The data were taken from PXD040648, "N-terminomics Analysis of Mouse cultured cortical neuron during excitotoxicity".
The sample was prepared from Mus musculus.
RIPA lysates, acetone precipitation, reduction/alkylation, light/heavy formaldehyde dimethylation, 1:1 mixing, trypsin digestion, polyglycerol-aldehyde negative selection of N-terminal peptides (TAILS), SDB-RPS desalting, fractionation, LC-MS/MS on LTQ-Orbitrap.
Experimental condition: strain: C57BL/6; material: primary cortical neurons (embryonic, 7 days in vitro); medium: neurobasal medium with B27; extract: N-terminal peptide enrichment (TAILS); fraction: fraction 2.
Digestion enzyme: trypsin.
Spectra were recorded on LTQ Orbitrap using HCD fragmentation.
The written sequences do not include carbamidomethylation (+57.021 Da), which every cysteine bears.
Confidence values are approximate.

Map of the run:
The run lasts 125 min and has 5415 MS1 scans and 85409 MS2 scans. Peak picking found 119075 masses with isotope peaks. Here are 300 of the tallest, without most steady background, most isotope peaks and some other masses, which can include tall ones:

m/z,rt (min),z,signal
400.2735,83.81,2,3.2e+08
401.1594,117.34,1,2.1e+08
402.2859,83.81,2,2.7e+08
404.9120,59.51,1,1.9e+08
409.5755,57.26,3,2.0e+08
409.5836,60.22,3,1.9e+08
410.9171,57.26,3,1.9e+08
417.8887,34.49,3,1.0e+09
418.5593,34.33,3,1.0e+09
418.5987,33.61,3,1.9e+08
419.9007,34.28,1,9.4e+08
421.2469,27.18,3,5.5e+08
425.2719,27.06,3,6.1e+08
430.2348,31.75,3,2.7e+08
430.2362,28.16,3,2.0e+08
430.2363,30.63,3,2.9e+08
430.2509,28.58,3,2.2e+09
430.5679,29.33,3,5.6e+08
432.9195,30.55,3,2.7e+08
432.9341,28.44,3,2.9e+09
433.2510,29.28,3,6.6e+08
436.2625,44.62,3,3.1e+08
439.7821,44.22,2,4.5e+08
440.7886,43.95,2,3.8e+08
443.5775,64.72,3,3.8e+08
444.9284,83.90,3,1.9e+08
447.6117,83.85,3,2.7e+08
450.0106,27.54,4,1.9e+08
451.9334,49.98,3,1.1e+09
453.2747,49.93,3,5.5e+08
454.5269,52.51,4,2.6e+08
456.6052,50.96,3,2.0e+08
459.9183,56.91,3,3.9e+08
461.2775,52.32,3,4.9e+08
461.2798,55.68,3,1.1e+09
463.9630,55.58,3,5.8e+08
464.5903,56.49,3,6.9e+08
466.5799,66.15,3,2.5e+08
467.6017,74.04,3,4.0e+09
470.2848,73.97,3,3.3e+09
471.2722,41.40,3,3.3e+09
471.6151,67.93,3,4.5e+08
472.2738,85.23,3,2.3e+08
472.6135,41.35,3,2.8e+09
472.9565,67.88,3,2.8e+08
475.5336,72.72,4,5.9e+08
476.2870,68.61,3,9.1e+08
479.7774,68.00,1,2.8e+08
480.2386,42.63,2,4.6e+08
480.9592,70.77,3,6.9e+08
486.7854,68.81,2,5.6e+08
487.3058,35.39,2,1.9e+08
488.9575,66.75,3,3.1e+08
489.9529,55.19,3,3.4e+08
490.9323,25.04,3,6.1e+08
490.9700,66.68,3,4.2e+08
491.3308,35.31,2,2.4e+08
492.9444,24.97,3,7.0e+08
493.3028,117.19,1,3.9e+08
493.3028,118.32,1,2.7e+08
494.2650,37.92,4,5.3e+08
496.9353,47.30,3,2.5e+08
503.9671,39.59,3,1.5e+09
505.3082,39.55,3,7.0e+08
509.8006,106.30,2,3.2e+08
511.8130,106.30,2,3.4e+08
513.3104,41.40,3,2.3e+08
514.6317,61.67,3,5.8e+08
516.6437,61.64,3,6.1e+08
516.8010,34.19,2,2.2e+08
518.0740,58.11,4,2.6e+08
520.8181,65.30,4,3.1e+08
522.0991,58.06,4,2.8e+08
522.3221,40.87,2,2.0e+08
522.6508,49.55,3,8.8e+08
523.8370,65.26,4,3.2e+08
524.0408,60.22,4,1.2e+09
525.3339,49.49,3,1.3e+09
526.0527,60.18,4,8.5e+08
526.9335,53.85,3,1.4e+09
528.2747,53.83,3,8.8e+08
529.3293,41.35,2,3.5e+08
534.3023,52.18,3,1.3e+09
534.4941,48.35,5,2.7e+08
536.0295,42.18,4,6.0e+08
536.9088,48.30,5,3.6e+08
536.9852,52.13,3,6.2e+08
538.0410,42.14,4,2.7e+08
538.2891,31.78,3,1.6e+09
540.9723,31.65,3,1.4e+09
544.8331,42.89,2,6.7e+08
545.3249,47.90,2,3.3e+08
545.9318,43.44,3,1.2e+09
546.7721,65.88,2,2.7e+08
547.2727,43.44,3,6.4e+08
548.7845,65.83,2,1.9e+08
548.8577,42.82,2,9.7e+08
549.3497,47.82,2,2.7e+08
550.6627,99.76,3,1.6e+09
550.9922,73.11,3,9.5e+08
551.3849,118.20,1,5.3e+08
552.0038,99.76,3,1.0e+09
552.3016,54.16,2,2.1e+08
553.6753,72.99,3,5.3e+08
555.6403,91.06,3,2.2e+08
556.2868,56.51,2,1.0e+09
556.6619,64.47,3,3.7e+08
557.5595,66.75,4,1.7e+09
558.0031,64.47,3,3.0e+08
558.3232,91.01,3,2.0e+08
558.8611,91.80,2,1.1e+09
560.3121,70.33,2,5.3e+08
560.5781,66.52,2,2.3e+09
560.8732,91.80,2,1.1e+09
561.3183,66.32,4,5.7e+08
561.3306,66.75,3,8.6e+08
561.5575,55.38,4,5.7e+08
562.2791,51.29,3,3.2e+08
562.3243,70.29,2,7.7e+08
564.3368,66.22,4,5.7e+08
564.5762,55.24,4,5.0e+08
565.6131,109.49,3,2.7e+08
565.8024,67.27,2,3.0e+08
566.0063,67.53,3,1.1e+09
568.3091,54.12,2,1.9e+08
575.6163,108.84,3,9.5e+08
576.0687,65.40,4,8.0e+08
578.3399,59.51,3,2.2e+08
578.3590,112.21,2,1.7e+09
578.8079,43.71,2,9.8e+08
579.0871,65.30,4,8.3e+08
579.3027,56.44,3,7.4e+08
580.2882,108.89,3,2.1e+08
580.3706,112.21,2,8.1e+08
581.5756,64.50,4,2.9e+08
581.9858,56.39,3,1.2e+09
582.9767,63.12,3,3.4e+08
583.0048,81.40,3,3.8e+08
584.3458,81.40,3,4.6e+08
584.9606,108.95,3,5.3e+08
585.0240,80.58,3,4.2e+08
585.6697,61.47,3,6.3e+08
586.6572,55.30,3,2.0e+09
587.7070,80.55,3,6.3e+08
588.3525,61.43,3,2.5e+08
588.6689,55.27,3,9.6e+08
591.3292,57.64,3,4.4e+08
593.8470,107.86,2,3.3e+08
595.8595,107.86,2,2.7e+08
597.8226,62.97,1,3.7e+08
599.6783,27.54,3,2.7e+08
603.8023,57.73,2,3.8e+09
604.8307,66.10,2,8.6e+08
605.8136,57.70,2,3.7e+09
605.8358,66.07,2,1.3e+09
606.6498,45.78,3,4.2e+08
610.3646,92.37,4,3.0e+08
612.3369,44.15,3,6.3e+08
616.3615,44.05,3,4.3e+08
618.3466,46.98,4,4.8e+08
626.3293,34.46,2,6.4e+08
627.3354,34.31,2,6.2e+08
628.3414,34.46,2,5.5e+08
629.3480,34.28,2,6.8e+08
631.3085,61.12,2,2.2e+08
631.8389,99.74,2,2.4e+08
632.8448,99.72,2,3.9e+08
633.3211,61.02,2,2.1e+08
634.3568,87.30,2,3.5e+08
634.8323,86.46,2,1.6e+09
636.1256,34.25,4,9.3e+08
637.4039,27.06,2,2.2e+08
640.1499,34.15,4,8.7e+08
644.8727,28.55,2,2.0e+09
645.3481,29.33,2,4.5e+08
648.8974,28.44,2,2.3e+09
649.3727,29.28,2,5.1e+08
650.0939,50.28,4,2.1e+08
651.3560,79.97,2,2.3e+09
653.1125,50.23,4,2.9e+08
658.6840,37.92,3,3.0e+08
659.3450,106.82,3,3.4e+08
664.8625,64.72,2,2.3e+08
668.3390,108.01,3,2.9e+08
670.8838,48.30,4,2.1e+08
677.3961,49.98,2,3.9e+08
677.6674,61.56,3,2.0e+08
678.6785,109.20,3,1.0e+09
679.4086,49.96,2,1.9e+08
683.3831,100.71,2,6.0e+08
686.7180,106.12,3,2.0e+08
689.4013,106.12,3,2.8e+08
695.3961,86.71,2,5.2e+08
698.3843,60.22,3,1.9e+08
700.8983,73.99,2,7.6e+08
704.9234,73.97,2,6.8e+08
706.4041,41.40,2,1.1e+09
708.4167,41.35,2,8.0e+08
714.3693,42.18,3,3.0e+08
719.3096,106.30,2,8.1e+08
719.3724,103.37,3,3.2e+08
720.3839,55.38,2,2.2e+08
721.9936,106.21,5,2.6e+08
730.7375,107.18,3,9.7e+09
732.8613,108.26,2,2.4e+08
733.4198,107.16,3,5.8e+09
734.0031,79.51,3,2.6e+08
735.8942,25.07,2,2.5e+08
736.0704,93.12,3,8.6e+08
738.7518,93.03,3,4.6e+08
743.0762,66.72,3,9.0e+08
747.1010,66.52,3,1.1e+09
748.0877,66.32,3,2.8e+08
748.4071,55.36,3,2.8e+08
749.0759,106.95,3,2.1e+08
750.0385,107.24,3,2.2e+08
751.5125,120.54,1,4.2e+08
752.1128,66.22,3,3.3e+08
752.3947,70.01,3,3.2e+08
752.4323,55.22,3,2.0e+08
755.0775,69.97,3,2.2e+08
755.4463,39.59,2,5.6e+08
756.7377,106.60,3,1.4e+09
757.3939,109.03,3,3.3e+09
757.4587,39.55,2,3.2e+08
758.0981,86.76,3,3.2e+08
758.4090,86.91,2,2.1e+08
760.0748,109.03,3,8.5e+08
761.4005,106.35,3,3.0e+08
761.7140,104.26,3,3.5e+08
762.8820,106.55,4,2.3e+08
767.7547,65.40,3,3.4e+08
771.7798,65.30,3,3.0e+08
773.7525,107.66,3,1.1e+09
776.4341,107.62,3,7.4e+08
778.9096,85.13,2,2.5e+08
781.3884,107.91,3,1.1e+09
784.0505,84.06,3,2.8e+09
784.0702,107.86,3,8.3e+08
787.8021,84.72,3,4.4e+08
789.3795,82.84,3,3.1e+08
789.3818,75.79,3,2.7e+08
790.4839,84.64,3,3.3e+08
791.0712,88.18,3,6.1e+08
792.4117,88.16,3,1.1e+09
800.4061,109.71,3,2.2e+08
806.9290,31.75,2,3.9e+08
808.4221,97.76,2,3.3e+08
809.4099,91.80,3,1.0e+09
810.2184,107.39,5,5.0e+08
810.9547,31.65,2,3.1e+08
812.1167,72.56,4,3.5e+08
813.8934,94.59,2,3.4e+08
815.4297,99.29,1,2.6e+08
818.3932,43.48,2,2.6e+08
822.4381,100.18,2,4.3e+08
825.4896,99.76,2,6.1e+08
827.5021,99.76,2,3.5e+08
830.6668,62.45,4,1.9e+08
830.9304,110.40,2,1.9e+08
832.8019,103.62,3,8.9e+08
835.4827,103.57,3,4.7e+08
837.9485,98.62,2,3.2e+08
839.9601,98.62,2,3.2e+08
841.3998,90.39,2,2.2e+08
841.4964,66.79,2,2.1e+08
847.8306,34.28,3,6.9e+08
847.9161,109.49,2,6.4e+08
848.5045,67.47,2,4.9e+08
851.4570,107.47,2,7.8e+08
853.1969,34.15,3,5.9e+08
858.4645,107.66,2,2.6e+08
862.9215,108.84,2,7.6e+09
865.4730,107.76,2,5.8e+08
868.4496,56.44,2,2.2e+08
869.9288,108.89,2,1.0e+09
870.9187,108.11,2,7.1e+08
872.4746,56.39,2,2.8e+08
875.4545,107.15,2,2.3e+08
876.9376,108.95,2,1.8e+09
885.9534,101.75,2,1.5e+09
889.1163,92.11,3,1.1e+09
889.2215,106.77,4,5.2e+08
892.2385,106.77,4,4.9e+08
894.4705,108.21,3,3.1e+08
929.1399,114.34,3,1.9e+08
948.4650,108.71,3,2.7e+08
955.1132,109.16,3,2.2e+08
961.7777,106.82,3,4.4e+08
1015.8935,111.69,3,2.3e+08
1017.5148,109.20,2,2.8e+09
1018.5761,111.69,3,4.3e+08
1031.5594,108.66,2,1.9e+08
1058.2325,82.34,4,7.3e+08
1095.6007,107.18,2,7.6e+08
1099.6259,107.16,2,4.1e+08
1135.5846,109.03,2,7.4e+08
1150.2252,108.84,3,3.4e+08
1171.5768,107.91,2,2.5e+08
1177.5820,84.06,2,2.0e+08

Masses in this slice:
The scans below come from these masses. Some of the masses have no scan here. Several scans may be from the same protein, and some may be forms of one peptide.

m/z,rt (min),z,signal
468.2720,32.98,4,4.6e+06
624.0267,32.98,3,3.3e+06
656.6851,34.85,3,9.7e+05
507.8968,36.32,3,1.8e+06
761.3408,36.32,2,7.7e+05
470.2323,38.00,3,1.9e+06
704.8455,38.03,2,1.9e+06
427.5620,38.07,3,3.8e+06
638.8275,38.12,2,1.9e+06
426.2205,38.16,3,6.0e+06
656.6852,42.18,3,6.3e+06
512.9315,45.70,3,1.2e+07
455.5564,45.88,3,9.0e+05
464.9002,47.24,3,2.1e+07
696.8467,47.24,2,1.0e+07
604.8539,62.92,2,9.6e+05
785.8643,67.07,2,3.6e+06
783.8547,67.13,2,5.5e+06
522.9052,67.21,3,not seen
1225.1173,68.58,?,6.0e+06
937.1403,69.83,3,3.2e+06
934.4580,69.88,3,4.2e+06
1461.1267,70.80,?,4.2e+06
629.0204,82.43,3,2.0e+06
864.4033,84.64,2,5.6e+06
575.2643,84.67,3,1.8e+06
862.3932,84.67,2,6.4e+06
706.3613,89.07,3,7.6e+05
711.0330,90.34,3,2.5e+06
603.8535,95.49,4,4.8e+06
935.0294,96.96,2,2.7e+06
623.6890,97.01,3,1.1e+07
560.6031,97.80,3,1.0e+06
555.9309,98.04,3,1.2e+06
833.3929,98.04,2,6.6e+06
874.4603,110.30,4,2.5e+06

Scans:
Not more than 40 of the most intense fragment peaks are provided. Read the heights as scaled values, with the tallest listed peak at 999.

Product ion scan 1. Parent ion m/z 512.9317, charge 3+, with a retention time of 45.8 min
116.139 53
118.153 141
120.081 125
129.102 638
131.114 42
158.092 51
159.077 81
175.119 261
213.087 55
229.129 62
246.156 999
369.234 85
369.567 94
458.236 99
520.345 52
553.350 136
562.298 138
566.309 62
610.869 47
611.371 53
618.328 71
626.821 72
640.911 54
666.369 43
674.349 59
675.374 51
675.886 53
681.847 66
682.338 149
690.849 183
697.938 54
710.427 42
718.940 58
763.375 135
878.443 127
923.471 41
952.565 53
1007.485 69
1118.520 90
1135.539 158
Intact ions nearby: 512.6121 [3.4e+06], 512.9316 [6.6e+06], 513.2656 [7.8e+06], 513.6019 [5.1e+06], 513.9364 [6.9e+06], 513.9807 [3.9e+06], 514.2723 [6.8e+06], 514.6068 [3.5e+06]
Candidate peptides:
1) [+28.0313]-QQEGFK[+28.0313]GTFPDAR 0.90
Fragment matches: immonium F at 120.081, a1 at 129.102, y1-17 at 158.092, GT internal at 159.077, y1 at 175.119, PD internal at 213.087, y2-17 at 229.129, y2 at 246.156, y4 at 458.236, y10^2 at 562.298, y11^2 at 626.821, y12-17^2 at 682.338, y12^2 at 690.849, y7 at 763.375

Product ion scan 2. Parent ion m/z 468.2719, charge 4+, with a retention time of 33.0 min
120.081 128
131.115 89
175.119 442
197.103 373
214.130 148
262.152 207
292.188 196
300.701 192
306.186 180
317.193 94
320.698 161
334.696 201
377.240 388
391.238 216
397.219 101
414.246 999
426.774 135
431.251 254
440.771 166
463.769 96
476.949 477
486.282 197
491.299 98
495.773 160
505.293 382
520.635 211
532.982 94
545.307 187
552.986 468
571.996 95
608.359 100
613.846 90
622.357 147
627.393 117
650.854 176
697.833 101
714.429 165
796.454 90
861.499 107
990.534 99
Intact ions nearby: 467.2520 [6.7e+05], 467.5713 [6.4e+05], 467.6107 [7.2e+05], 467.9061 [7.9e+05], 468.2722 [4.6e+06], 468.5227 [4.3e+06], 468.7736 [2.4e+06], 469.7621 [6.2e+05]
Candidate peptides:
1) GRPSGK[+28.0313]GIVEFSGK[+28.0313]PAAR 0.85
Fragment matches: immonium F at 120.081, y1 at 175.119, b2-17 at 197.103, b2 at 214.130, b6^2 at 306.186, y3 at 317.193, b7^2 at 334.696, b8^2 at 391.238, y4-17 at 397.219, y4 at 414.246, y8^2 at 431.251, b9^2 at 440.771, precursor-18^4 at 463.769, b14^3 at 486.282, y9^2 at 495.773, b10^2 at 505.293, y15^3 at 520.635, y10^2 at 545.307, y16^3 at 552.986, y6 at 627.393, b13^2 at 650.854, y7 at 714.429, y8 at 861.499, y9 at 990.534

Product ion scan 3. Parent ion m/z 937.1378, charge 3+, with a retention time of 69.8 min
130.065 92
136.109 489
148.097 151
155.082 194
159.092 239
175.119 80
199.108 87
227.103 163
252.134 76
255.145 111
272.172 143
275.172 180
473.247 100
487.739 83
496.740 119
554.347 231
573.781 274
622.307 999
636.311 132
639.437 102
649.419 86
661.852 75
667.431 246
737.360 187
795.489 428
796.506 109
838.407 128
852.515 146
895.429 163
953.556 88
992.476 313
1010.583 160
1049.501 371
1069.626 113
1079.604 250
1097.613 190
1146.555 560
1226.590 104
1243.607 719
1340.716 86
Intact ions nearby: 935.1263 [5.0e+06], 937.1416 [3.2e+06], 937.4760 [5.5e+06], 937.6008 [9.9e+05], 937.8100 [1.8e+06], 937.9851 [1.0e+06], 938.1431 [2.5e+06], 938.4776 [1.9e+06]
Candidate peptides:
1) [+32.0564]-MK[+32.0564]ETIQGTGSWGPEPPGPGTTYSNPR 0.90
Fragment matches: a1 at 136.109, GP internal at 155.082, immonium W at 159.092, y1 at 175.119, PE-28 internal at 199.108, PE internal at 227.103, PPG internal at 252.134, y2-17 at 255.145, y2 at 272.172, y4 at 473.247, y9-18^2 at 487.739, y9^2 at 496.740, b4 at 554.347, y11^2 at 573.781, y12^2 at 622.307, y5 at 636.311, a5 at 639.437, b5-18 at 649.419, b12-18^2 at 661.852, b5 at 667.431, y6 at 737.360, b6 at 795.489, y7 at 838.407, b7 at 852.515, y8 at 895.429, b8 at 953.556, y9 at 992.476, b9 at 1010.583, y10 at 1049.501, b10-18 at 1079.604, b10 at 1097.613, y11 at 1146.555, y12-17 at 1226.590, y12 at 1243.607, b12 at 1340.716

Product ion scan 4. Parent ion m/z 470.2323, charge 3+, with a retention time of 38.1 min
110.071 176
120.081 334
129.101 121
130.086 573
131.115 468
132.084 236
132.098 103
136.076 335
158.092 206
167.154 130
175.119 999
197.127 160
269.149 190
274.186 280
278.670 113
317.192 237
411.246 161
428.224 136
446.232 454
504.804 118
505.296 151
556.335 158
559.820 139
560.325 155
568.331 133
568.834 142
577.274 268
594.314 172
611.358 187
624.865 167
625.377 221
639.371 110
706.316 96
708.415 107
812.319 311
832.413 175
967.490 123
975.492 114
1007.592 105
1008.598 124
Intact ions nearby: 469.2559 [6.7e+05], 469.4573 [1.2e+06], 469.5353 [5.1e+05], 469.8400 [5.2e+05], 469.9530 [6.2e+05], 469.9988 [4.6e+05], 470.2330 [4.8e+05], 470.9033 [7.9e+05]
Candidate peptides:
1) [+28.0313]-EK[+28.0313]LEM[+15.9949]EMEAAR 0.90
Fragment matches: a1 at 130.086, y1-17 at 158.092, y1 at 175.119, b4^2 at 278.670, y3 at 317.192, y4-18 at 428.224, y4 at 446.232, b4 at 556.335, y5 at 577.274, b5-64 at 639.371, y6 at 706.316, b6 at 832.413

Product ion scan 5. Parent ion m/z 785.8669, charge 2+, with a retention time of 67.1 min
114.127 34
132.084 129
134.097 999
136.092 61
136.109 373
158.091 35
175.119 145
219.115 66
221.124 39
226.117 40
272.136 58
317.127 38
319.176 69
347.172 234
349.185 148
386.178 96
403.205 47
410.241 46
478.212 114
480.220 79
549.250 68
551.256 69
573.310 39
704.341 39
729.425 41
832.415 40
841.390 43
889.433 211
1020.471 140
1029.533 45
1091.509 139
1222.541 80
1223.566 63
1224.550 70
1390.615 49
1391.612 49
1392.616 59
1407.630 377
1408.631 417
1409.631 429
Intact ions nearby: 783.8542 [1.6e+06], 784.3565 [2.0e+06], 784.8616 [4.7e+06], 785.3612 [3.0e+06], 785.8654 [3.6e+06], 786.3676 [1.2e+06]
Candidate peptides:
1) [+32.0564]-MGQMAMGGAMGINNR 0.90
Fragment matches: a1 at 136.109, y1-17 at 158.091, y1 at 175.119, b2 at 221.124, y2-17 at 272.136, GQM internal at 317.127, b3 at 349.185, y3-17 at 386.178, y3 at 403.205, b4 at 480.220, b5 at 551.256, y5 at 573.310, y6 at 704.341, y8 at 832.415, y9 at 889.433, y10 at 1020.471, y11 at 1091.509, y12 at 1222.541, y14-17 at 1390.615, y14-17 iso1 at 1391.612, y14-17 iso2 at 1392.616, y14 at 1407.630, y14 iso1 at 1408.631, y14 iso2 at 1409.631

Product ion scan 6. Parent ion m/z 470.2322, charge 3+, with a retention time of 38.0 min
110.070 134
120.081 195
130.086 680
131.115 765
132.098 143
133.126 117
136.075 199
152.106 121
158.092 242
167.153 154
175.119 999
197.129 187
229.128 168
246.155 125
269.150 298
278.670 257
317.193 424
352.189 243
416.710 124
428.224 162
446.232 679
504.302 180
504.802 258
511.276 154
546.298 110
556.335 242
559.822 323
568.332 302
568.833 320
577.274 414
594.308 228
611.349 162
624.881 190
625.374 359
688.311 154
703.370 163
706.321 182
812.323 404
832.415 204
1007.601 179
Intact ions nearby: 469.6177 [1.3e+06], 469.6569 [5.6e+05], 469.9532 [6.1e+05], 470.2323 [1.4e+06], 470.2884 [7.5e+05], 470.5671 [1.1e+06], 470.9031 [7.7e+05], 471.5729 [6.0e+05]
The same precursor as scan 4 and at about the same time. Shared peaks include that scan's b4, b4^2, b6, y1, y3, y4, y5 and y6.
Candidate peptides:
1) [+28.0313]-EK[+28.0313]LEM[+15.9949]EMEAAR 0.90
Fragment matches: a1 at 130.086, y1-17 at 158.092, y1 at 175.119, y2-17 at 229.128, y2 at 246.155, b4^2 at 278.670, y3 at 317.193, b5^2 at 352.189, b6^2 at 416.710, y4-18 at 428.224, y4 at 446.232, K[+28.0313]LEM[+15.9949] internal at 546.298, b4 at 556.335, y5 at 577.274, y6-18 at 688.311, b5 at 703.370, y6 at 706.321, b6 at 832.415

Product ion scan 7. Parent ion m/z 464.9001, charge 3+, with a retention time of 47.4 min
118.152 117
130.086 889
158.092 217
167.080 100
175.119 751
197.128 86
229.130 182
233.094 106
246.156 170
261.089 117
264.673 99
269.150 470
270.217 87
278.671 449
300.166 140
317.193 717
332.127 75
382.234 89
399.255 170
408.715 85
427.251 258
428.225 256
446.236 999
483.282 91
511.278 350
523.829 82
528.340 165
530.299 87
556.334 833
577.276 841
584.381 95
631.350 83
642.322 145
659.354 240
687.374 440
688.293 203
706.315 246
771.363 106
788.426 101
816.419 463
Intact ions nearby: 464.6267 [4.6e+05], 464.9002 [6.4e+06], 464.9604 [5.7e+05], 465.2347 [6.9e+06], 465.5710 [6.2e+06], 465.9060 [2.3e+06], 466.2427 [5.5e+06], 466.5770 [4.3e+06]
Against scan 6, this peptide measures about 16.00 Da lighter. The peaks in common include scan 6's b4, b4^2, y1, y2, y3, y4, y5 and y6. Shifted by that mass, divided by the ion's charge: that scan's b5 to 687.374, b6 to 816.419, b6^2 to 408.715.
Candidate peptides:
1) [+28.0313]-EK[+28.0313]LEMEMEAAR 0.90
Fragment matches: a1 at 130.086, y1-17 at 158.092, y1 at 175.119, y2-17 at 229.130, EM-28 internal at 233.094, y2 at 246.156, EM internal at 261.089, K[+28.0313]L internal at 270.217, b4^2 at 278.671, y3-17 at 300.166, y3 at 317.193, MEA internal at 332.127, b6^2 at 408.715, y4-18 at 428.225, y4 at 446.236, a4 at 528.340, K[+28.0313]LEM internal at 530.299, b4 at 556.334, y5 at 577.276, b5 at 687.374, y6 at 706.315, a6 at 788.426, b6 at 816.419

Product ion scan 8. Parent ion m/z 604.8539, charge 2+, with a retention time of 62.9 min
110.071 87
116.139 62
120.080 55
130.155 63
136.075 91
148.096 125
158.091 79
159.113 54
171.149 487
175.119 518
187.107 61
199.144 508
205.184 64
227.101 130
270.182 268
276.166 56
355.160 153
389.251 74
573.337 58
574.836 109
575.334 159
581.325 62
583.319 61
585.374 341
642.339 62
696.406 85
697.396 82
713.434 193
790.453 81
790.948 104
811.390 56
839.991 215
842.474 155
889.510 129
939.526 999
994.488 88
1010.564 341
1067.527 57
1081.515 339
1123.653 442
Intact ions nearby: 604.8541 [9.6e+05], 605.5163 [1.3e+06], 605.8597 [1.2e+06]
Candidate peptides:
1) [+28.0313]-GLAPEQPVTLR 0.90
Fragment matches: y1-17 at 158.091, a2 at 171.149, y1 at 175.119, b2 at 199.144, PE internal at 227.101, b3 at 270.182, PEQ internal at 355.160, y3 at 389.251, y5 at 585.374, y6-17 at 696.406, y6 at 713.434, y7 at 842.474, y8 at 939.526, y9 at 1010.564, y10 at 1123.653

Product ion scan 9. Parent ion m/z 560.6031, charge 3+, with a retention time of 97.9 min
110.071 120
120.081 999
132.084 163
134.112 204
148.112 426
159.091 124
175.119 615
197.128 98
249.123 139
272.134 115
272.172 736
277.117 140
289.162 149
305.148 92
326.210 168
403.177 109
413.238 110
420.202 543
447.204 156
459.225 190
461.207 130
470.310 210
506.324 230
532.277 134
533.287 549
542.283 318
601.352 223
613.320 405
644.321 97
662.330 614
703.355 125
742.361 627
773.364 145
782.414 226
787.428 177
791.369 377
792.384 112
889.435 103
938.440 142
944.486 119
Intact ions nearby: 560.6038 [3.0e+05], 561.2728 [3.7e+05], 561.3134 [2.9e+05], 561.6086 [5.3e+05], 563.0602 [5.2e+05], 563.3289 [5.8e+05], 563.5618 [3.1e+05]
Candidate peptides: not identified

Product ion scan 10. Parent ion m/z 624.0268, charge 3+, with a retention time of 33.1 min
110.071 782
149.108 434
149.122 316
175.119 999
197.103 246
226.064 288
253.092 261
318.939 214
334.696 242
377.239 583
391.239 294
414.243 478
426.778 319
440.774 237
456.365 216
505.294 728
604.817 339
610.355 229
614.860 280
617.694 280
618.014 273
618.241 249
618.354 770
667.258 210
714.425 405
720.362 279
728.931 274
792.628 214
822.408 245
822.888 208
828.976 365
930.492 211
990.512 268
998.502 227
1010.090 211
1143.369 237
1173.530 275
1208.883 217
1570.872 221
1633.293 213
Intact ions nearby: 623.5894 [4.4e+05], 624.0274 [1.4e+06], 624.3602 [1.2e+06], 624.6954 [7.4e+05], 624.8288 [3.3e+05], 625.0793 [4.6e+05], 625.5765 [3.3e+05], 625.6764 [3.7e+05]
Candidate peptides:
1) GRPSGK[+28.0313]GIVEFSGK[+28.0313]PAAR 0.35
Fragment matches: y1 at 175.119, b2-17 at 197.103, b7^2 at 334.696, b8^2 at 391.239, y4 at 414.243, b9^2 at 440.774, b10^2 at 505.294, precursor-17^3 at 618.354, y7 at 714.425, y16^2 at 828.976

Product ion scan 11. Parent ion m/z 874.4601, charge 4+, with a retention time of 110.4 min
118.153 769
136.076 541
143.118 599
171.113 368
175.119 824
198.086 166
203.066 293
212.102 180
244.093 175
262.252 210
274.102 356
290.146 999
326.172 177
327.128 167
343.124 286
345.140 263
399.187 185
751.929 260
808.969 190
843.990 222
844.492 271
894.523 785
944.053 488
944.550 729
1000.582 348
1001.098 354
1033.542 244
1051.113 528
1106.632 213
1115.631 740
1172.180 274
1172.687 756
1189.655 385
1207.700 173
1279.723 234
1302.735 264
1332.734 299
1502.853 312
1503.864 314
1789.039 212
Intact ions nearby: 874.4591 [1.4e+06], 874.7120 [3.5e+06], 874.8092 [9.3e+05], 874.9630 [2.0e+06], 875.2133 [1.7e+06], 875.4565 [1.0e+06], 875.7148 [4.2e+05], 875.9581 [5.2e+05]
Candidate peptides:
1) AVSDASAGDYGSAIETLVTAISLIK[+28.0313]QSK[+28.0313]VSADDR 0.40
Fragment matches: immonium Y at 136.076, a2 at 143.118, b2 at 171.113, y1 at 175.119, SD internal at 203.066, AGD internal at 244.093, SDA internal at 274.102, y2 at 290.146, DASA internal at 345.140, y13^2 at 751.929, y15^2 at 843.990, y15^2 iso1 at 844.492, y16^2 at 894.523, y17^2 at 944.053, y17^2 iso1 at 944.550, y18^2 at 1000.582, y9 at 1033.542, y19^2 at 1051.113, y20-18^2 at 1106.632, y20^2 at 1115.631, y21^2 at 1172.180, y10 at 1189.655, y22^2 at 1207.700, y24^2 at 1279.723, y11 at 1302.735, y13 at 1502.853, y13 iso1 at 1503.864

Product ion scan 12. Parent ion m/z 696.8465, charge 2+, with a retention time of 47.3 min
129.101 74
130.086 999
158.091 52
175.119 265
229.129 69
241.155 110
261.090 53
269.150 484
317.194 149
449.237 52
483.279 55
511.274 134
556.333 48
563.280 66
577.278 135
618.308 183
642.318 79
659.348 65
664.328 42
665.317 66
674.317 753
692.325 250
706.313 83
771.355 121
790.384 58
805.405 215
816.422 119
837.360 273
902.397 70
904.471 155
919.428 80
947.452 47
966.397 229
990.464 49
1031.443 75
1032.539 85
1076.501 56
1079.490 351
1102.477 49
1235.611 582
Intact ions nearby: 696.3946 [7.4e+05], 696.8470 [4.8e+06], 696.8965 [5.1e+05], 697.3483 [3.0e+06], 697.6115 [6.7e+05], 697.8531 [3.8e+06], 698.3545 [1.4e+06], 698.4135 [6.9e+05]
Same neutral mass as scan 7, at another charge and at about the same time. Recurring here: scan 7's b4, b6, y1, y3, y5 and y6.
Candidate peptides:
1) [+28.0313]-EK[+28.0313]LEMEMEAAR 0.90
Fragment matches: a1 at 130.086, y1-17 at 158.091, y1 at 175.119, y2-17 at 229.129, EM internal at 261.090, y3 at 317.194, b4 at 556.333, y5 at 577.278, y10^2 at 618.308, y6 at 706.313, b6 at 816.422, y7 at 837.360, b7 at 947.452, y8 at 966.397, b8 at 1076.501, y9 at 1079.490, y10 at 1235.611

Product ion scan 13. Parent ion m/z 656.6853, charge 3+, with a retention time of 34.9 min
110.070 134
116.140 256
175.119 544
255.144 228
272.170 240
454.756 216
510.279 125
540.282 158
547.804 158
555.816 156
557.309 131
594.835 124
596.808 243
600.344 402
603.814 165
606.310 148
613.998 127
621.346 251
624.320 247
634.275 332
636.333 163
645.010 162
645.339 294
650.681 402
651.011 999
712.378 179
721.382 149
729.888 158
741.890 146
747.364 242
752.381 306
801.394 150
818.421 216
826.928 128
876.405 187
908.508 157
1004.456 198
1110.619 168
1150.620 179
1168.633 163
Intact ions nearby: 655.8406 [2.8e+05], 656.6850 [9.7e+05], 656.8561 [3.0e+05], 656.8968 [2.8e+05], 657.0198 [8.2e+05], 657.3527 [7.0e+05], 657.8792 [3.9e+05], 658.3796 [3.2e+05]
Candidate peptides:
1) QSNK[+28.0313]AFNLEK[+28.0313]QNHTPR 0.85
Fragment matches: immonium H at 110.070, y1 at 175.119, y2-17 at 255.144, y2 at 272.170, y7^2 at 454.756, y4 at 510.279, b5-17 at 540.282, b5 at 557.309, y5-18 at 606.310, y15^3 at 613.998, y5 at 624.320, precursor-18^3 at 650.681, precursor-17^3 at 651.011, b12-17^2 at 721.382, b12^2 at 729.888, y12^2 at 741.890, y6 at 752.381, b7-17 at 801.394, b7 at 818.421, y7 at 908.508, y9 at 1150.620

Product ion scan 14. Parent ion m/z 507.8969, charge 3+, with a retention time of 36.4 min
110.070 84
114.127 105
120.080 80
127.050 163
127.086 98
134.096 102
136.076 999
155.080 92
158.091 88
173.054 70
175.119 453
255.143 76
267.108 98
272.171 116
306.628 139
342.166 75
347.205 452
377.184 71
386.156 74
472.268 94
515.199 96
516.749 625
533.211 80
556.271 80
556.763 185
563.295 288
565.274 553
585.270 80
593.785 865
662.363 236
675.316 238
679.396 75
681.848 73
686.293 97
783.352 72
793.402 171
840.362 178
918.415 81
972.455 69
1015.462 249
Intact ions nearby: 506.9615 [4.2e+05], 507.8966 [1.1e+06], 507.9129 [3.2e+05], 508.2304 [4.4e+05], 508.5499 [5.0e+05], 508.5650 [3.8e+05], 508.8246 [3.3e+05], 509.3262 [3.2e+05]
Candidate peptides:
1) GDYGPPGREMDTAR 0.90
Fragment matches: GP-28 internal at 127.086, immonium Y at 136.076, GP internal at 155.080, y1-17 at 158.091, b2 at 173.054, y1 at 175.119, y3 at 347.205, y9^2 at 516.749, y10-18^2 at 556.271, y10-17^2 at 556.763, y10^2 at 565.274, y11-17^2 at 585.270, y11^2 at 593.785, y12^2 at 675.316, PGREMD internal at 686.293, y8-17 at 918.415, y9-17 at 1015.462

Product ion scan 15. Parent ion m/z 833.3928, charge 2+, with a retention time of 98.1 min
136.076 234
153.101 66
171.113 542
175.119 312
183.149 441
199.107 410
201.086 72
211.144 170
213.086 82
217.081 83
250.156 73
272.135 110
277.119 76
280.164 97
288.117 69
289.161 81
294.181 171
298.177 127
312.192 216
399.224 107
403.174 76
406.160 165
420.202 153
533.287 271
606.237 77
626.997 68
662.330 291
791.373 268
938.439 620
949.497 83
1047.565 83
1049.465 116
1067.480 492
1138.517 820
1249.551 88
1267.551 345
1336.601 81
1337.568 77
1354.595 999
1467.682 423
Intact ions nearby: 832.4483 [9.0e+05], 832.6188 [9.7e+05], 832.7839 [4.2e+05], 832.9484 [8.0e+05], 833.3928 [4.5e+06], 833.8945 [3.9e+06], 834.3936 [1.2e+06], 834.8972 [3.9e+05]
Candidate peptides:
1) TPLSEAEFEEIMNR 0.99
Fragment matches: a2 at 171.113, y1 at 175.119, PL-28 internal at 183.149, b2 at 199.107, EA internal at 201.086, PL internal at 211.144, SE internal at 217.081, y2-17 at 272.135, EF internal at 277.119, PLS-18 internal at 280.164, SEA internal at 288.117, y2 at 289.161, b3-18 at 294.181, PLS internal at 298.177, b3 at 312.192, b4 at 399.224, y3-17 at 403.174, EFE internal at 406.160, y3 at 420.202, y4 at 533.287, y5 at 662.330, y6 at 791.373, y7 at 938.439, y8-18 at 1049.465, y8 at 1067.480, y9 at 1138.517, y10-18 at 1249.551, y10 at 1267.551, y11-17 at 1337.568, y11 at 1354.595, y12 at 1467.682

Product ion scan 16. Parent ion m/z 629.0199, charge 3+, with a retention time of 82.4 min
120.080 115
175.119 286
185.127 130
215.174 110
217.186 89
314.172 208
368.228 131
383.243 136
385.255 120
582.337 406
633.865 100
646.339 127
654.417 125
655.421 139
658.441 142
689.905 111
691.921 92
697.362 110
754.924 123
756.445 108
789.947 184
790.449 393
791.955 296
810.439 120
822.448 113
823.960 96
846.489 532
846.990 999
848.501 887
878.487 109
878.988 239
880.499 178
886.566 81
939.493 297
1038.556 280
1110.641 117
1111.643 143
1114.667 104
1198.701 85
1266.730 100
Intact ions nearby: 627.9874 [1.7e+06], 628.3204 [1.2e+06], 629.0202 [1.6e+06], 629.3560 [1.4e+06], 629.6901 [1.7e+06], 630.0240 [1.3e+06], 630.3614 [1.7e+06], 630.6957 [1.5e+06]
Candidate peptides: unassigned

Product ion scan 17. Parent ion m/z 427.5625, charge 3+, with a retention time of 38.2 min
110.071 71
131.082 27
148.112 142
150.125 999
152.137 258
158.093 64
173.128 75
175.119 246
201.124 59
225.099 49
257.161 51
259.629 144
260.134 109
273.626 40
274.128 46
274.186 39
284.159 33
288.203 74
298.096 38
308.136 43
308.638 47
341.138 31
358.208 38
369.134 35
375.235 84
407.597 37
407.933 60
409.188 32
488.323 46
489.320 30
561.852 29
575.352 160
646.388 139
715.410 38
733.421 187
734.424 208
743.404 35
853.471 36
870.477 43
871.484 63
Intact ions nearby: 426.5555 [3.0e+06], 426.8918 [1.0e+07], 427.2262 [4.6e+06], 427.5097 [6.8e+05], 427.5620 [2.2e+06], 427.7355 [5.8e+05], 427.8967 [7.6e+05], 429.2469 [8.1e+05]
Candidate peptides:
1) [+32.0564]-FACHSASLTVR 0.90
Fragment matches: immonium H at 110.071, a1 at 152.137, y1-17 at 158.093, y1 at 175.119, y2-17 at 257.161, y2 at 274.186, y3-17 at 358.208, ACH internal at 369.134, y3 at 375.235, y4 at 488.323, y5 at 575.352, y6 at 646.388, y7-18 at 715.410, y7 at 733.421, y8 at 870.477

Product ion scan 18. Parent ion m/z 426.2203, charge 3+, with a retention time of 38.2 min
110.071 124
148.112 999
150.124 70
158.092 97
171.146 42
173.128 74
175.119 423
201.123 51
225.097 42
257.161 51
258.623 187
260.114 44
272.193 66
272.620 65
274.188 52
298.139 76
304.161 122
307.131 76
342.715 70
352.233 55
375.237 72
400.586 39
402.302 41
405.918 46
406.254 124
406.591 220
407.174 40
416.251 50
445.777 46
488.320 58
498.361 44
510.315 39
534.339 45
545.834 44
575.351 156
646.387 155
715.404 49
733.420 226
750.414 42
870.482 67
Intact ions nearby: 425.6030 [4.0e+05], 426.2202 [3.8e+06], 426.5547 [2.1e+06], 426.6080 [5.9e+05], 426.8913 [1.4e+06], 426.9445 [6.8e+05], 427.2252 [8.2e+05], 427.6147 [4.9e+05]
Relative to scan 17, this peptide measures about 4.03 Da lighter. Recurring here: that scan's y1, y2, y3, y4, y5, y6, y7 and y8.
Candidate peptides:
1) [+28.0313]-FACHSASLTVR 0.90
Fragment matches: immonium H at 110.071, a1 at 148.112, y1-17 at 158.092, SL-28 internal at 173.128, y1 at 175.119, SL internal at 201.123, HS internal at 225.097, y2-17 at 257.161, b4^2 at 272.620, y2 at 274.188, b5-18^2 at 307.131, y3 at 375.237, b3 at 407.174, y4 at 488.320, y5 at 575.351, y6 at 646.387, y7-18 at 715.404, y7 at 733.420, y8 at 870.482

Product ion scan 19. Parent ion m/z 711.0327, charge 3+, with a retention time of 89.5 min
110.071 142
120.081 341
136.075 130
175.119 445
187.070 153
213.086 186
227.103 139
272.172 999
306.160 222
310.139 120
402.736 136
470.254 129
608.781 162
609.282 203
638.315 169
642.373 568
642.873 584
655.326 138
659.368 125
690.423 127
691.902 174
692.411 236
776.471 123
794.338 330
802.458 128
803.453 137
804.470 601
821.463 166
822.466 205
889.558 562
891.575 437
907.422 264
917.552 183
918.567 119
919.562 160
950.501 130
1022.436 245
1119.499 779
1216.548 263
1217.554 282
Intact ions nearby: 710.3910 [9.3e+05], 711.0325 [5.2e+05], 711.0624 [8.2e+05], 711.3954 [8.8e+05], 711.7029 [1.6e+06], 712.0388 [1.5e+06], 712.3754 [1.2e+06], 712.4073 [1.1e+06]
Candidate peptides:
1) [+28.0313]-SRLFVGNLPPDITEEEMR 0.90
Fragment matches: immonium F at 120.081, y1 at 175.119, b2 at 272.172, y2 at 306.160, PPD internal at 310.139, y10^2 at 608.781, y10^2 iso1 at 609.282, y6 at 794.338, b7 at 802.458, y7 at 907.422, y8 at 1022.436, y9 at 1119.499, y10 at 1216.548, y10 iso1 at 1217.554

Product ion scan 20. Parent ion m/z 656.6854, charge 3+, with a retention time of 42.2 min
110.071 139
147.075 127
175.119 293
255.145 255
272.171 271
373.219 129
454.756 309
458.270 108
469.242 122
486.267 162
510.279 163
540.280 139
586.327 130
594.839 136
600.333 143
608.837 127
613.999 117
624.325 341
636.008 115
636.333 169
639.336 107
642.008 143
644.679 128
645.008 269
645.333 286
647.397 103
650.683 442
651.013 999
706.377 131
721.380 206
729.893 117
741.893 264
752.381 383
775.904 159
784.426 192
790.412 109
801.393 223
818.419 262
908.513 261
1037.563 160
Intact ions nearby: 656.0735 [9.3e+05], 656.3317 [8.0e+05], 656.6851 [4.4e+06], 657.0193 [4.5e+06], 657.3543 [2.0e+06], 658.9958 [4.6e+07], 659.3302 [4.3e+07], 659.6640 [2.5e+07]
Same precursor as scan 13, but 7 min later. Recurring here: that scan's y2, y4, y5, y6, y7, y7^2, y12^2 and y15^3.
Candidate peptides:
1) QSNK[+28.0313]AFNLEK[+28.0313]QNHTPR 0.85
Fragment matches: immonium H at 110.071, y1 at 175.119, y2-17 at 255.145, y2 at 272.171, y3 at 373.219, y7^2 at 454.756, a4 at 458.270, b4-17 at 469.242, b4 at 486.267, y4 at 510.279, b5-17 at 540.280, b10-17^2 at 600.333, b10^2 at 608.837, y15^3 at 613.999, y5 at 624.325, precursor-18^3 at 650.683, precursor-17^3 at 651.013, y11^2 at 706.377, b12-17^2 at 721.380, b12^2 at 729.893, y12^2 at 741.893, y6 at 752.381, b7-17 at 801.393, b7 at 818.419, y7 at 908.513, y8 at 1037.563

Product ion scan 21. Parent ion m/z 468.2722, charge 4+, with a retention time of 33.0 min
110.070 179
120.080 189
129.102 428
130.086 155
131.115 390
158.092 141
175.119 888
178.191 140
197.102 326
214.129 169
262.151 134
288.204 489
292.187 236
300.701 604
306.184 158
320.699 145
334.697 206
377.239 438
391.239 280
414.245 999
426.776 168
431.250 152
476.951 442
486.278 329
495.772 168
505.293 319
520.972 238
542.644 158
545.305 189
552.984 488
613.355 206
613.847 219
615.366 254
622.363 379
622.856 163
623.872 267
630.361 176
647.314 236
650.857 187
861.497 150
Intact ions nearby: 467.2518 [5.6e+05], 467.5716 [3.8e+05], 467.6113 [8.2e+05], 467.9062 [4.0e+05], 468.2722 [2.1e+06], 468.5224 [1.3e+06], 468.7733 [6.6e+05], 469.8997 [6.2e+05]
Same precursor as scan 2 and at about the same time. Recurring here: scan 2's b14^3, y1, y4, y8, y8^2, y9^2, y10^2 and y16^3.
Candidate peptides:
1) GRPSGK[+28.0313]GIVEFSGK[+28.0313]PAAR 0.85
Fragment matches: immonium F at 120.080, y1-17 at 158.092, y1 at 175.119, b2-17 at 197.102, b2 at 214.129, b6^2 at 306.184, b7^2 at 334.697, b8^2 at 391.239, y4 at 414.245, y8^2 at 431.250, b14^3 at 486.278, y9^2 at 495.772, b10^2 at 505.293, y10^2 at 545.305, y16^3 at 552.984, y12^2 at 630.361, b13^2 at 650.857, y8 at 861.497

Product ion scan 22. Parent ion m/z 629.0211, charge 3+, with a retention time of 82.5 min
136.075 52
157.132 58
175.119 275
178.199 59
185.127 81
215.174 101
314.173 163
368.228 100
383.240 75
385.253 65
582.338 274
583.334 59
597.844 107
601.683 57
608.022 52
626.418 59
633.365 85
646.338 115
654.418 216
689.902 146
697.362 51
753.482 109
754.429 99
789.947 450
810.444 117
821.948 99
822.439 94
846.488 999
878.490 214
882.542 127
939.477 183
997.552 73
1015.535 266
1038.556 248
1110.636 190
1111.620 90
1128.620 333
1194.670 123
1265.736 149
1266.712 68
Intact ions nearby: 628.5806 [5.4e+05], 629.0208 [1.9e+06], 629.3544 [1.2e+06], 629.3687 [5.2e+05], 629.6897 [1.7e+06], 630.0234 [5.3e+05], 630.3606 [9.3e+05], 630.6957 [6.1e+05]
Candidate peptides:
1) [+28.0313]-TLAEIAK[+28.0313]VELDNM[+15.9949]PLR 0.35
Fragment matches: y1 at 175.119, a2 at 215.174, y3-17 at 368.228, y3 at 385.253, y5-64 at 582.338, y5 at 646.338, y6-64 at 697.362, y14-64^2 at 789.947, y7-64 at 810.444, y14^2 at 821.948, y15-64^2 at 846.488, y15^2 at 878.490, y9-64 at 1038.556

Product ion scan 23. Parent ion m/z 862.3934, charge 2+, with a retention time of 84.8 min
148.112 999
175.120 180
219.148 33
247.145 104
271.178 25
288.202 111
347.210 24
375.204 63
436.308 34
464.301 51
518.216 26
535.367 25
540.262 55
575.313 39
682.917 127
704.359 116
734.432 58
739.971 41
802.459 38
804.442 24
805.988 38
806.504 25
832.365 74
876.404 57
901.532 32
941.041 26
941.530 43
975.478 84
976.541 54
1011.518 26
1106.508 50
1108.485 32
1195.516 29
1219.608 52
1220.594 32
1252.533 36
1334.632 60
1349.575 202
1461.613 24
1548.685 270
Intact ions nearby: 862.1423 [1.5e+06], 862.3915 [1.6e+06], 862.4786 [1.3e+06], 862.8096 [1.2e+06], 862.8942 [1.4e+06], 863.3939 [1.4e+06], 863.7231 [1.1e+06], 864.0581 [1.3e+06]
Candidate peptides:
1) [+28.0313]-FAQPGSFEYEYAMR 0.90
Fragment matches: a1 at 148.112, y1 at 175.120, a2 at 219.148, b2 at 247.145, a3 at 347.210, b3 at 375.204, y4 at 540.262, y6 at 832.365, y8 at 1108.485, y9 at 1195.516, y10 at 1252.533, y11 at 1349.575, y13 at 1548.685

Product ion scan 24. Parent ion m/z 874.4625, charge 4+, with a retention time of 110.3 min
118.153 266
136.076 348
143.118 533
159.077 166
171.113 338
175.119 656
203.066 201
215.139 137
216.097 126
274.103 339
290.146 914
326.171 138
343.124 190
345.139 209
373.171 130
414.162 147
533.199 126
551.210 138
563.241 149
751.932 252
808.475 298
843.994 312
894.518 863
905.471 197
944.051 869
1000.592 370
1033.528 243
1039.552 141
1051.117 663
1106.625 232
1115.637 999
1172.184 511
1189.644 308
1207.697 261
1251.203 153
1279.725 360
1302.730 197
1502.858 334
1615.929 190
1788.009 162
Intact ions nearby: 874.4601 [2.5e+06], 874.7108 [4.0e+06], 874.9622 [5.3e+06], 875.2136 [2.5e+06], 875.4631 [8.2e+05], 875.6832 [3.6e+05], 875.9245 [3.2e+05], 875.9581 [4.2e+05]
Candidate peptides:
1) AVSDASAGDYGSAIETLVTAISLIK[+28.0313]QSK[+28.0313]VSADDR 0.90
Fragment matches: immonium Y at 136.076, a2 at 143.118, AS internal at 159.077, b2 at 171.113, y1 at 175.119, SD internal at 203.066, TL internal at 215.139, QS internal at 216.097, SDA internal at 274.103, y2 at 290.146, DASA internal at 345.139, b4 at 373.171, y5 at 563.241, y13^2 at 751.932, y14^2 at 808.475, y15^2 at 843.994, y16^2 at 894.518, y8 at 905.471, y17^2 at 944.051, y18^2 at 1000.592, y9 at 1033.528, y19^2 at 1051.117, y20-18^2 at 1106.625, y20^2 at 1115.637, y21^2 at 1172.184, y10 at 1189.644, y22^2 at 1207.697, y23^2 at 1251.203, y24^2 at 1279.725, y11 at 1302.730, y13 at 1502.858, y14 at 1615.929, y16 at 1788.009

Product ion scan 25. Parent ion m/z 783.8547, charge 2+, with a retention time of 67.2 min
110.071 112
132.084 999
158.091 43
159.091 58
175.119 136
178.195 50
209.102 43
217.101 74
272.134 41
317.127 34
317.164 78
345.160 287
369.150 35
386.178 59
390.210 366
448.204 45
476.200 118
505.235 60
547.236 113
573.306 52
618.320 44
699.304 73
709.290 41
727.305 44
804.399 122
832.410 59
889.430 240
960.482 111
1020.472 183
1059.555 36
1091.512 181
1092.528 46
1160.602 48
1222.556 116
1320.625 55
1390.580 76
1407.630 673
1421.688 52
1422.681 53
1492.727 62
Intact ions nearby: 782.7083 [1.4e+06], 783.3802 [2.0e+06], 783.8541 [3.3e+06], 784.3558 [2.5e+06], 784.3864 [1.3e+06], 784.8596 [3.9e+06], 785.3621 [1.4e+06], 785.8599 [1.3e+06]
Against scan 5, this peptide measures about 4.02 Da lighter. Shared peaks include scan 5's y1, y5, y8, y9, y10, y11, y12 and y14. Moved by the same mass: scan 5's b2 to 217.101, b3 to 345.160, b4 to 476.200, b5 to 547.236.
Candidate peptides:
1) [+28.0313]-MGQMAMGGAMGINNR 0.90
Fragment matches: a1 at 132.084, y1-17 at 158.091, y1 at 175.119, b2 at 217.101, y2-17 at 272.134, GQM internal at 317.127, a3 at 317.164, b3 at 345.160, y3-17 at 386.178, a4 at 448.204, b4 at 476.200, b5 at 547.236, y5 at 573.306, y8 at 832.410, y9 at 889.430, y10 at 1020.472, y11 at 1091.512, y12 at 1222.556, y14 at 1407.630

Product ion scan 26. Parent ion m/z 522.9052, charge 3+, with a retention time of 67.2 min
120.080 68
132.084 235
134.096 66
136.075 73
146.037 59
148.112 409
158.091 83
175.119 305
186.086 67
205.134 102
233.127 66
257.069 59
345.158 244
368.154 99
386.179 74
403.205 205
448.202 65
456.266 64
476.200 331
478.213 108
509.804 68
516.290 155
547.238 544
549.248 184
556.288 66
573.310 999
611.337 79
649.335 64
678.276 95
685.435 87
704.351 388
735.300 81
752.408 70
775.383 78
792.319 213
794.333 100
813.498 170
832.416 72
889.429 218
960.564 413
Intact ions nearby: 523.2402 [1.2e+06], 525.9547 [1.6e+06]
Same neutral mass as scan 25, at another charge and at about the same time. The peaks in common include scan 25's b3, b4, b5, y1, y5, y8 and y9.
Candidate peptides:
1) [+28.0313]-MGQMAMGGAMGINNR 0.90
Fragment matches: a1 at 132.084, y1-17 at 158.091, y1 at 175.119, GQ internal at 186.086, b3 at 345.158, y3-17 at 386.179, y3 at 403.205, a4 at 448.202, b4 at 476.200, y4 at 516.290, b5 at 547.238, y5-17 at 556.288, y5 at 573.310, b6 at 678.276, y6 at 704.351, b7 at 735.300, y7 at 775.383, b8 at 792.319, y8 at 832.416, y9 at 889.429

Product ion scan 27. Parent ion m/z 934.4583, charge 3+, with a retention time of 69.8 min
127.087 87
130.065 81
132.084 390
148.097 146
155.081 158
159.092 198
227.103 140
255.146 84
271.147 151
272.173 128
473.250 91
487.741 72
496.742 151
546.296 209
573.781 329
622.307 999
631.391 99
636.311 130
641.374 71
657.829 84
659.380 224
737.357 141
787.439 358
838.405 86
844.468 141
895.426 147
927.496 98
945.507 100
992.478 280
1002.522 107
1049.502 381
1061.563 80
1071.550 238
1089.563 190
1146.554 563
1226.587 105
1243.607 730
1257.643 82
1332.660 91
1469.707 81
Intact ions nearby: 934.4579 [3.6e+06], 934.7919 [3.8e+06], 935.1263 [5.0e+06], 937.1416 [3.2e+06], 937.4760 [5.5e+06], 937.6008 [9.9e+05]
Against scan 3, the neutral mass is about 8.04 Da lighter. Shared peaks include scan 3's y8, y9, y9^2, y10, y11, y11^2, y12 and y12^2. Moved by the same mass: scan 3's b4 to 546.296, b5 to 659.380, b6 to 787.439, b7 to 844.468, b8 to 945.507.
Candidate peptides:
1) [+28.0313]-MK[+28.0313]ETIQGTGSWGPEPPGPGTTYSNPR 0.90
Fragment matches: GP-28 internal at 127.087, a1 at 132.084, GP internal at 155.081, immonium W at 159.092, PE internal at 227.103, y2-17 at 255.146, y2 at 272.173, y4 at 473.250, y9-18^2 at 487.741, y9^2 at 496.742, b4 at 546.296, y11^2 at 573.781, y12^2 at 622.307, y5 at 636.311, b5-18 at 641.374, b12-18^2 at 657.829, b5 at 659.380, y6 at 737.357, b6 at 787.439, y7 at 838.405, b7 at 844.468, y8 at 895.426, b8-18 at 927.496, b8 at 945.507, y9 at 992.478, b9 at 1002.522, y10 at 1049.502, a10 at 1061.563, b10-18 at 1071.550, b10 at 1089.563, y11 at 1146.554, y12-17 at 1226.587, y12 at 1243.607, b12 at 1332.660, y14 at 1469.707

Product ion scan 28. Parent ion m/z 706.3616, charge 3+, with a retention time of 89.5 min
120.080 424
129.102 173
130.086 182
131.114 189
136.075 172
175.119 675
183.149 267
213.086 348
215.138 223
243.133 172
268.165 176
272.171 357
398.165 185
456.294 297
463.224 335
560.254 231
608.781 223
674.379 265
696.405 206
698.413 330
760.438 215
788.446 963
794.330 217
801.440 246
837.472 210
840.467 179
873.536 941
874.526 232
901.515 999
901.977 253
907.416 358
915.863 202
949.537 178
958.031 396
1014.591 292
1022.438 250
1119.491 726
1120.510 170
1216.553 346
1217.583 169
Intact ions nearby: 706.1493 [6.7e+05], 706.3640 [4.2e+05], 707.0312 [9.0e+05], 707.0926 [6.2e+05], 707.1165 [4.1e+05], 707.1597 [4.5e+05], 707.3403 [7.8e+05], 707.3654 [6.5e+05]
Candidate peptides:
1) SR[+14.0157]LFVGNLPPDITEEEMR 0.35
Fragment matches: immonium F at 120.080, y1 at 175.119, PD internal at 213.086, IT internal at 215.138, y9^2 at 560.254, y10^2 at 608.781, b7 at 788.446, y6 at 794.330, a8 at 873.536, b8 at 901.515, y7 at 907.416, y8 at 1022.438, y9 at 1119.491, y10 at 1216.553

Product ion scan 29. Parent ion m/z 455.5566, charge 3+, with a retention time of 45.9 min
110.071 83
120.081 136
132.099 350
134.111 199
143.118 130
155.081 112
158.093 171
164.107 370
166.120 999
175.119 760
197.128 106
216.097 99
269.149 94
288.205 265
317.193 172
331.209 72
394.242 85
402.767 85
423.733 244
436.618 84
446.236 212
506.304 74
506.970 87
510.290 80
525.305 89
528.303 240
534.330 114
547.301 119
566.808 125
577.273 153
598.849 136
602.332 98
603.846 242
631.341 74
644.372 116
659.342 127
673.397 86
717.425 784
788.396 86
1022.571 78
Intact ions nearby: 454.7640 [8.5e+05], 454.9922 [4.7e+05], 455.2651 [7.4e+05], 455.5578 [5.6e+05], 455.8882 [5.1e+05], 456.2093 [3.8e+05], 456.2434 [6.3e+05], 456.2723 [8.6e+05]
Compared with scan 12, the neutral mass is about 28.03 Da lighter. Recurring here: scan 12's y1, y3 and y5. Moved by the same mass: that scan's b4 to 528.303, b6 to 788.396.
Candidate peptides:
1) EK[+28.0313]LEMEMEAAR 0.85
Fragment matches: y1-17 at 158.093, y1 at 175.119, b2-17 at 269.149, y3 at 317.193, y4 at 446.236, b4-18 at 510.290, b4 at 528.303, y5 at 577.273, b5 at 659.342, b6 at 788.396

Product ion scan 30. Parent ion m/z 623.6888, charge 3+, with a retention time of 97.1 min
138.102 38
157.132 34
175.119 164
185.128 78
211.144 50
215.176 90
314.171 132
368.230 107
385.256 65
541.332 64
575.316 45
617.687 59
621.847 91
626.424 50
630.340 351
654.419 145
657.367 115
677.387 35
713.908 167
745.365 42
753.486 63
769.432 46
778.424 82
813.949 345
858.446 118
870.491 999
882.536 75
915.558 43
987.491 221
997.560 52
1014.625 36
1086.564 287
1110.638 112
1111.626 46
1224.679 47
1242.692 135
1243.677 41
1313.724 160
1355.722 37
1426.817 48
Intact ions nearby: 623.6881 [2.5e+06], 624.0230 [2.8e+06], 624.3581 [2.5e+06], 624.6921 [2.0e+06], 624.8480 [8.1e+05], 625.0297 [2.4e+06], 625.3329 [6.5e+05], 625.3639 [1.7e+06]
Candidate peptides:
1) [+28.0313]-TLAEIAK[+28.0313]VELDNMPLR 0.90
Fragment matches: LA-28 internal at 157.132, y1 at 175.119, LA internal at 185.128, PL internal at 211.144, a2 at 215.176, LAE internal at 314.171, y3-17 at 368.230, y3 at 385.256, precursor-18^3 at 617.687, y10^2 at 621.847, y5 at 630.340, y11^2 at 657.367, b12^2 at 677.387, y12^2 at 713.908, y6 at 745.365, y13-18^2 at 769.432, y13^2 at 778.424, y14^2 at 813.949, y7 at 858.446, y15^2 at 870.491, y8 at 987.491, y9 at 1086.564, y10-18 at 1224.679, y10 at 1242.692, y11 at 1313.724, y12 at 1426.817

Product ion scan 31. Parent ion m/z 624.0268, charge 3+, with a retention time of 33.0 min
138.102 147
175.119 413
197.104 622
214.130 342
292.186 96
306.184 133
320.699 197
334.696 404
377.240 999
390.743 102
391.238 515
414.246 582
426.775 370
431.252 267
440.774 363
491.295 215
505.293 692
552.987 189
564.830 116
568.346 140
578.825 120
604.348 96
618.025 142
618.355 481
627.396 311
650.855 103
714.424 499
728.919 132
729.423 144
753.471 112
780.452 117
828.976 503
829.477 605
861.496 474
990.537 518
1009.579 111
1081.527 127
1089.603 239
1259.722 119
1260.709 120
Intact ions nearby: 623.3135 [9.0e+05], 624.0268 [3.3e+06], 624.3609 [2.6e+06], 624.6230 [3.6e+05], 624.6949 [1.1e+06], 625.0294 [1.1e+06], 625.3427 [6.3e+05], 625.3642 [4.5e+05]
The same neutral mass as scan 2, at another charge and at about the same time. Recurring here: scan 2's y1, y4, y6, y7, y8, y8^2, y9 and y16^3.
Candidate peptides:
1) GRPSGK[+28.0313]GIVEFSGK[+28.0313]PAAR 0.85
Fragment matches: y1 at 175.119, b2-17 at 197.104, b2 at 214.130, b6^2 at 306.184, b7^2 at 334.696, b8^2 at 391.238, y4 at 414.246, y8^2 at 431.252, b9^2 at 440.774, b10^2 at 505.293, y16^3 at 552.987, PSGK[+28.0313]GI internal at 568.346, b11^2 at 578.825, precursor-18^3 at 618.025, precursor-17^3 at 618.355, y6 at 627.396, b13^2 at 650.855, y7 at 714.424, b14^2 at 728.919, b14^2 iso1 at 729.423, y15^2 at 780.452, y16^2 at 828.976, y16^2 iso1 at 829.477, y8 at 861.496, y9 at 990.537, b10 at 1009.579, y10 at 1089.603, y12 at 1259.722

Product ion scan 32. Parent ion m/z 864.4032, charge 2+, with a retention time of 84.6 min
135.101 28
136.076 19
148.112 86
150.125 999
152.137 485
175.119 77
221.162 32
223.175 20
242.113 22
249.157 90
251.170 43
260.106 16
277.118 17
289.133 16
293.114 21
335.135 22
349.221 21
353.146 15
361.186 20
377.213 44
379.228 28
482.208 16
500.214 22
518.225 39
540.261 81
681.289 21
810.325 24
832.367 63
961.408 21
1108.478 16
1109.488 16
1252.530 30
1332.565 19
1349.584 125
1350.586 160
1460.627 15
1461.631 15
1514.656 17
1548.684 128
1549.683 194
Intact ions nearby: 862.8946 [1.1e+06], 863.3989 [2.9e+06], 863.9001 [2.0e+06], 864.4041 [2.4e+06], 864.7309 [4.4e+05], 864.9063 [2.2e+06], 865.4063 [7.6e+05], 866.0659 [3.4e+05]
Against scan 23, the neutral mass is about 4.02 Da heavier. Recurring here: that scan's y1, y4, y6, y8, y10, y11 and y13. Moved by the same mass: that scan's b2 to 251.170, b3 to 379.228.
Candidate peptides:
1) [+32.0564]-FAQPGSFEYEYAMR 0.90
Fragment matches: immonium Y at 136.076, a1 at 152.137, y1 at 175.119, a2 at 223.175, PGS internal at 242.113, b2 at 251.170, y2-17 at 289.133, b3 at 379.228, PGSFE internal at 518.225, y4 at 540.261, PGSFEY internal at 681.289, y6 at 832.367, y7 at 961.408, y8 at 1108.478, y8 iso1 at 1109.488, y10 at 1252.530, y11-17 at 1332.565, y11 at 1349.584, y11 iso1 at 1350.586, y12-17 at 1460.627, y12-17 iso1 at 1461.631, y13 at 1548.684, y13 iso1 at 1549.683

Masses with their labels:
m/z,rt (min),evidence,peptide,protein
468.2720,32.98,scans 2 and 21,GRPSGK[+28.0313]GIVEFSGK[+28.0313]PAAR,Nono
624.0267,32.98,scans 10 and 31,GRPSGK[+28.0313]GIVEFSGK[+28.0313]PAAR,Nono
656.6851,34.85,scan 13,QSNK[+28.0313]AFNLEK[+28.0313]QNHTPR,Nono
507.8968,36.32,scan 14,GDYGPPGREMDTAR,Cpsf6
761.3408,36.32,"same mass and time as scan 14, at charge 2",GDYGPPGREMDTAR,Cpsf6
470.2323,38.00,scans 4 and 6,[+28.0313]-EK[+28.0313]LEM[+15.9949]EMEAAR,Nono
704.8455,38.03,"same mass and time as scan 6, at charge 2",[+28.0313]-EK[+28.0313]LEM[+15.9949]EMEAAR,Nono
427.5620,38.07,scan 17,[+32.0564]-FACHSASLTVR,Nono
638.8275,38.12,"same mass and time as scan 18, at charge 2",[+28.0313]-FACHSASLTVR,Nono
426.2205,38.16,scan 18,[+28.0313]-FACHSASLTVR,Nono
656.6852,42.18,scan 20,QSNK[+28.0313]AFNLEK[+28.0313]QNHTPR,Nono
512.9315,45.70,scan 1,[+28.0313]-QQEGFK[+28.0313]GTFPDAR,Nono
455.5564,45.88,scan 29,EK[+28.0313]LEMEMEAAR,Nono
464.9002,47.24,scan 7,[+28.0313]-EK[+28.0313]LEMEMEAAR,Nono
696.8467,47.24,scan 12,[+28.0313]-EK[+28.0313]LEMEMEAAR,Nono
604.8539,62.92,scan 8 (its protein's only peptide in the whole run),[+28.0313]-GLAPEQPVTLR,Acot1 (or a close relative) (rests on one peptide)
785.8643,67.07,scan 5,[+32.0564]-MGQMAMGGAMGINNR,Nono
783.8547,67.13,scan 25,[+28.0313]-MGQMAMGGAMGINNR,Nono
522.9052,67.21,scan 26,[+28.0313]-MGQMAMGGAMGINNR,Nono
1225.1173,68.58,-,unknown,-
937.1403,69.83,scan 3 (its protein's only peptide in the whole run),[+32.0564]-MK[+32.0564]ETIQGTGSWGPEPPGPGTTYSNPR,Senp3 (rests on one peptide)
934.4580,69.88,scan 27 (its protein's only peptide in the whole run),[+28.0313]-MK[+28.0313]ETIQGTGSWGPEPPGPGTTYSNPR,Senp3 (rests on one peptide)
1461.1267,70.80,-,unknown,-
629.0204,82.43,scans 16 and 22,[+28.0313]-TLAEIAK[+28.0313]VELDNM[+15.9949]PLR (only a guess),"Nono, if the peptide is right"
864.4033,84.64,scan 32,[+32.0564]-FAQPGSFEYEYAMR,Nono
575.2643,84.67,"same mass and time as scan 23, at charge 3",[+28.0313]-FAQPGSFEYEYAMR,Nono
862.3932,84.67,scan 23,[+28.0313]-FAQPGSFEYEYAMR,Nono
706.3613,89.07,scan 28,SR[+14.0157]LFVGNLPPDITEEEMR (only a guess),"Nono, if the peptide is right"
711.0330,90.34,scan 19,[+28.0313]-SRLFVGNLPPDITEEEMR,Nono
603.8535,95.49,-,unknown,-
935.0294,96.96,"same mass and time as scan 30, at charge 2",[+28.0313]-TLAEIAK[+28.0313]VELDNMPLR,Nono
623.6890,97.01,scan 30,[+28.0313]-TLAEIAK[+28.0313]VELDNMPLR,Nono
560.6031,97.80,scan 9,unknown,-
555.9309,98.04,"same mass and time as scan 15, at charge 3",TPLSEAEFEEIMNR,Cpsf6
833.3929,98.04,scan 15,TPLSEAEFEEIMNR,Cpsf6
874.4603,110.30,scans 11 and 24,AVSDASAGDYGSAIETLVTAISLIK[+28.0313]QSK[+28.0313]VSADDR,Cpsf6

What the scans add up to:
- Scans 1, 2, 4, 5, 6, 7, 12, 13, 17, 18, 19, 20, 21, 23, 25, 26, 29, 30, 31 and 32: 9 peptides of Non-POU domain-containing octamer-binding protein (Nono, Q99K48). These scans cover residues 2-17, 76-93, 122-137, 145-155, 187-204, 259-272, 296-306, 368-380 and 386-400 of its 473 residues. Scans 10, 22 and 28 may belong here too.
- Scans 14, 15 and 24: 3 peptides of Cleavage and polyadenylation specificity factor subunit 6 (Cpsf6, Q6NVF9). These scans cover residues 393-420 and 432-465 of its 551 residues. Scan 11 may belong here too.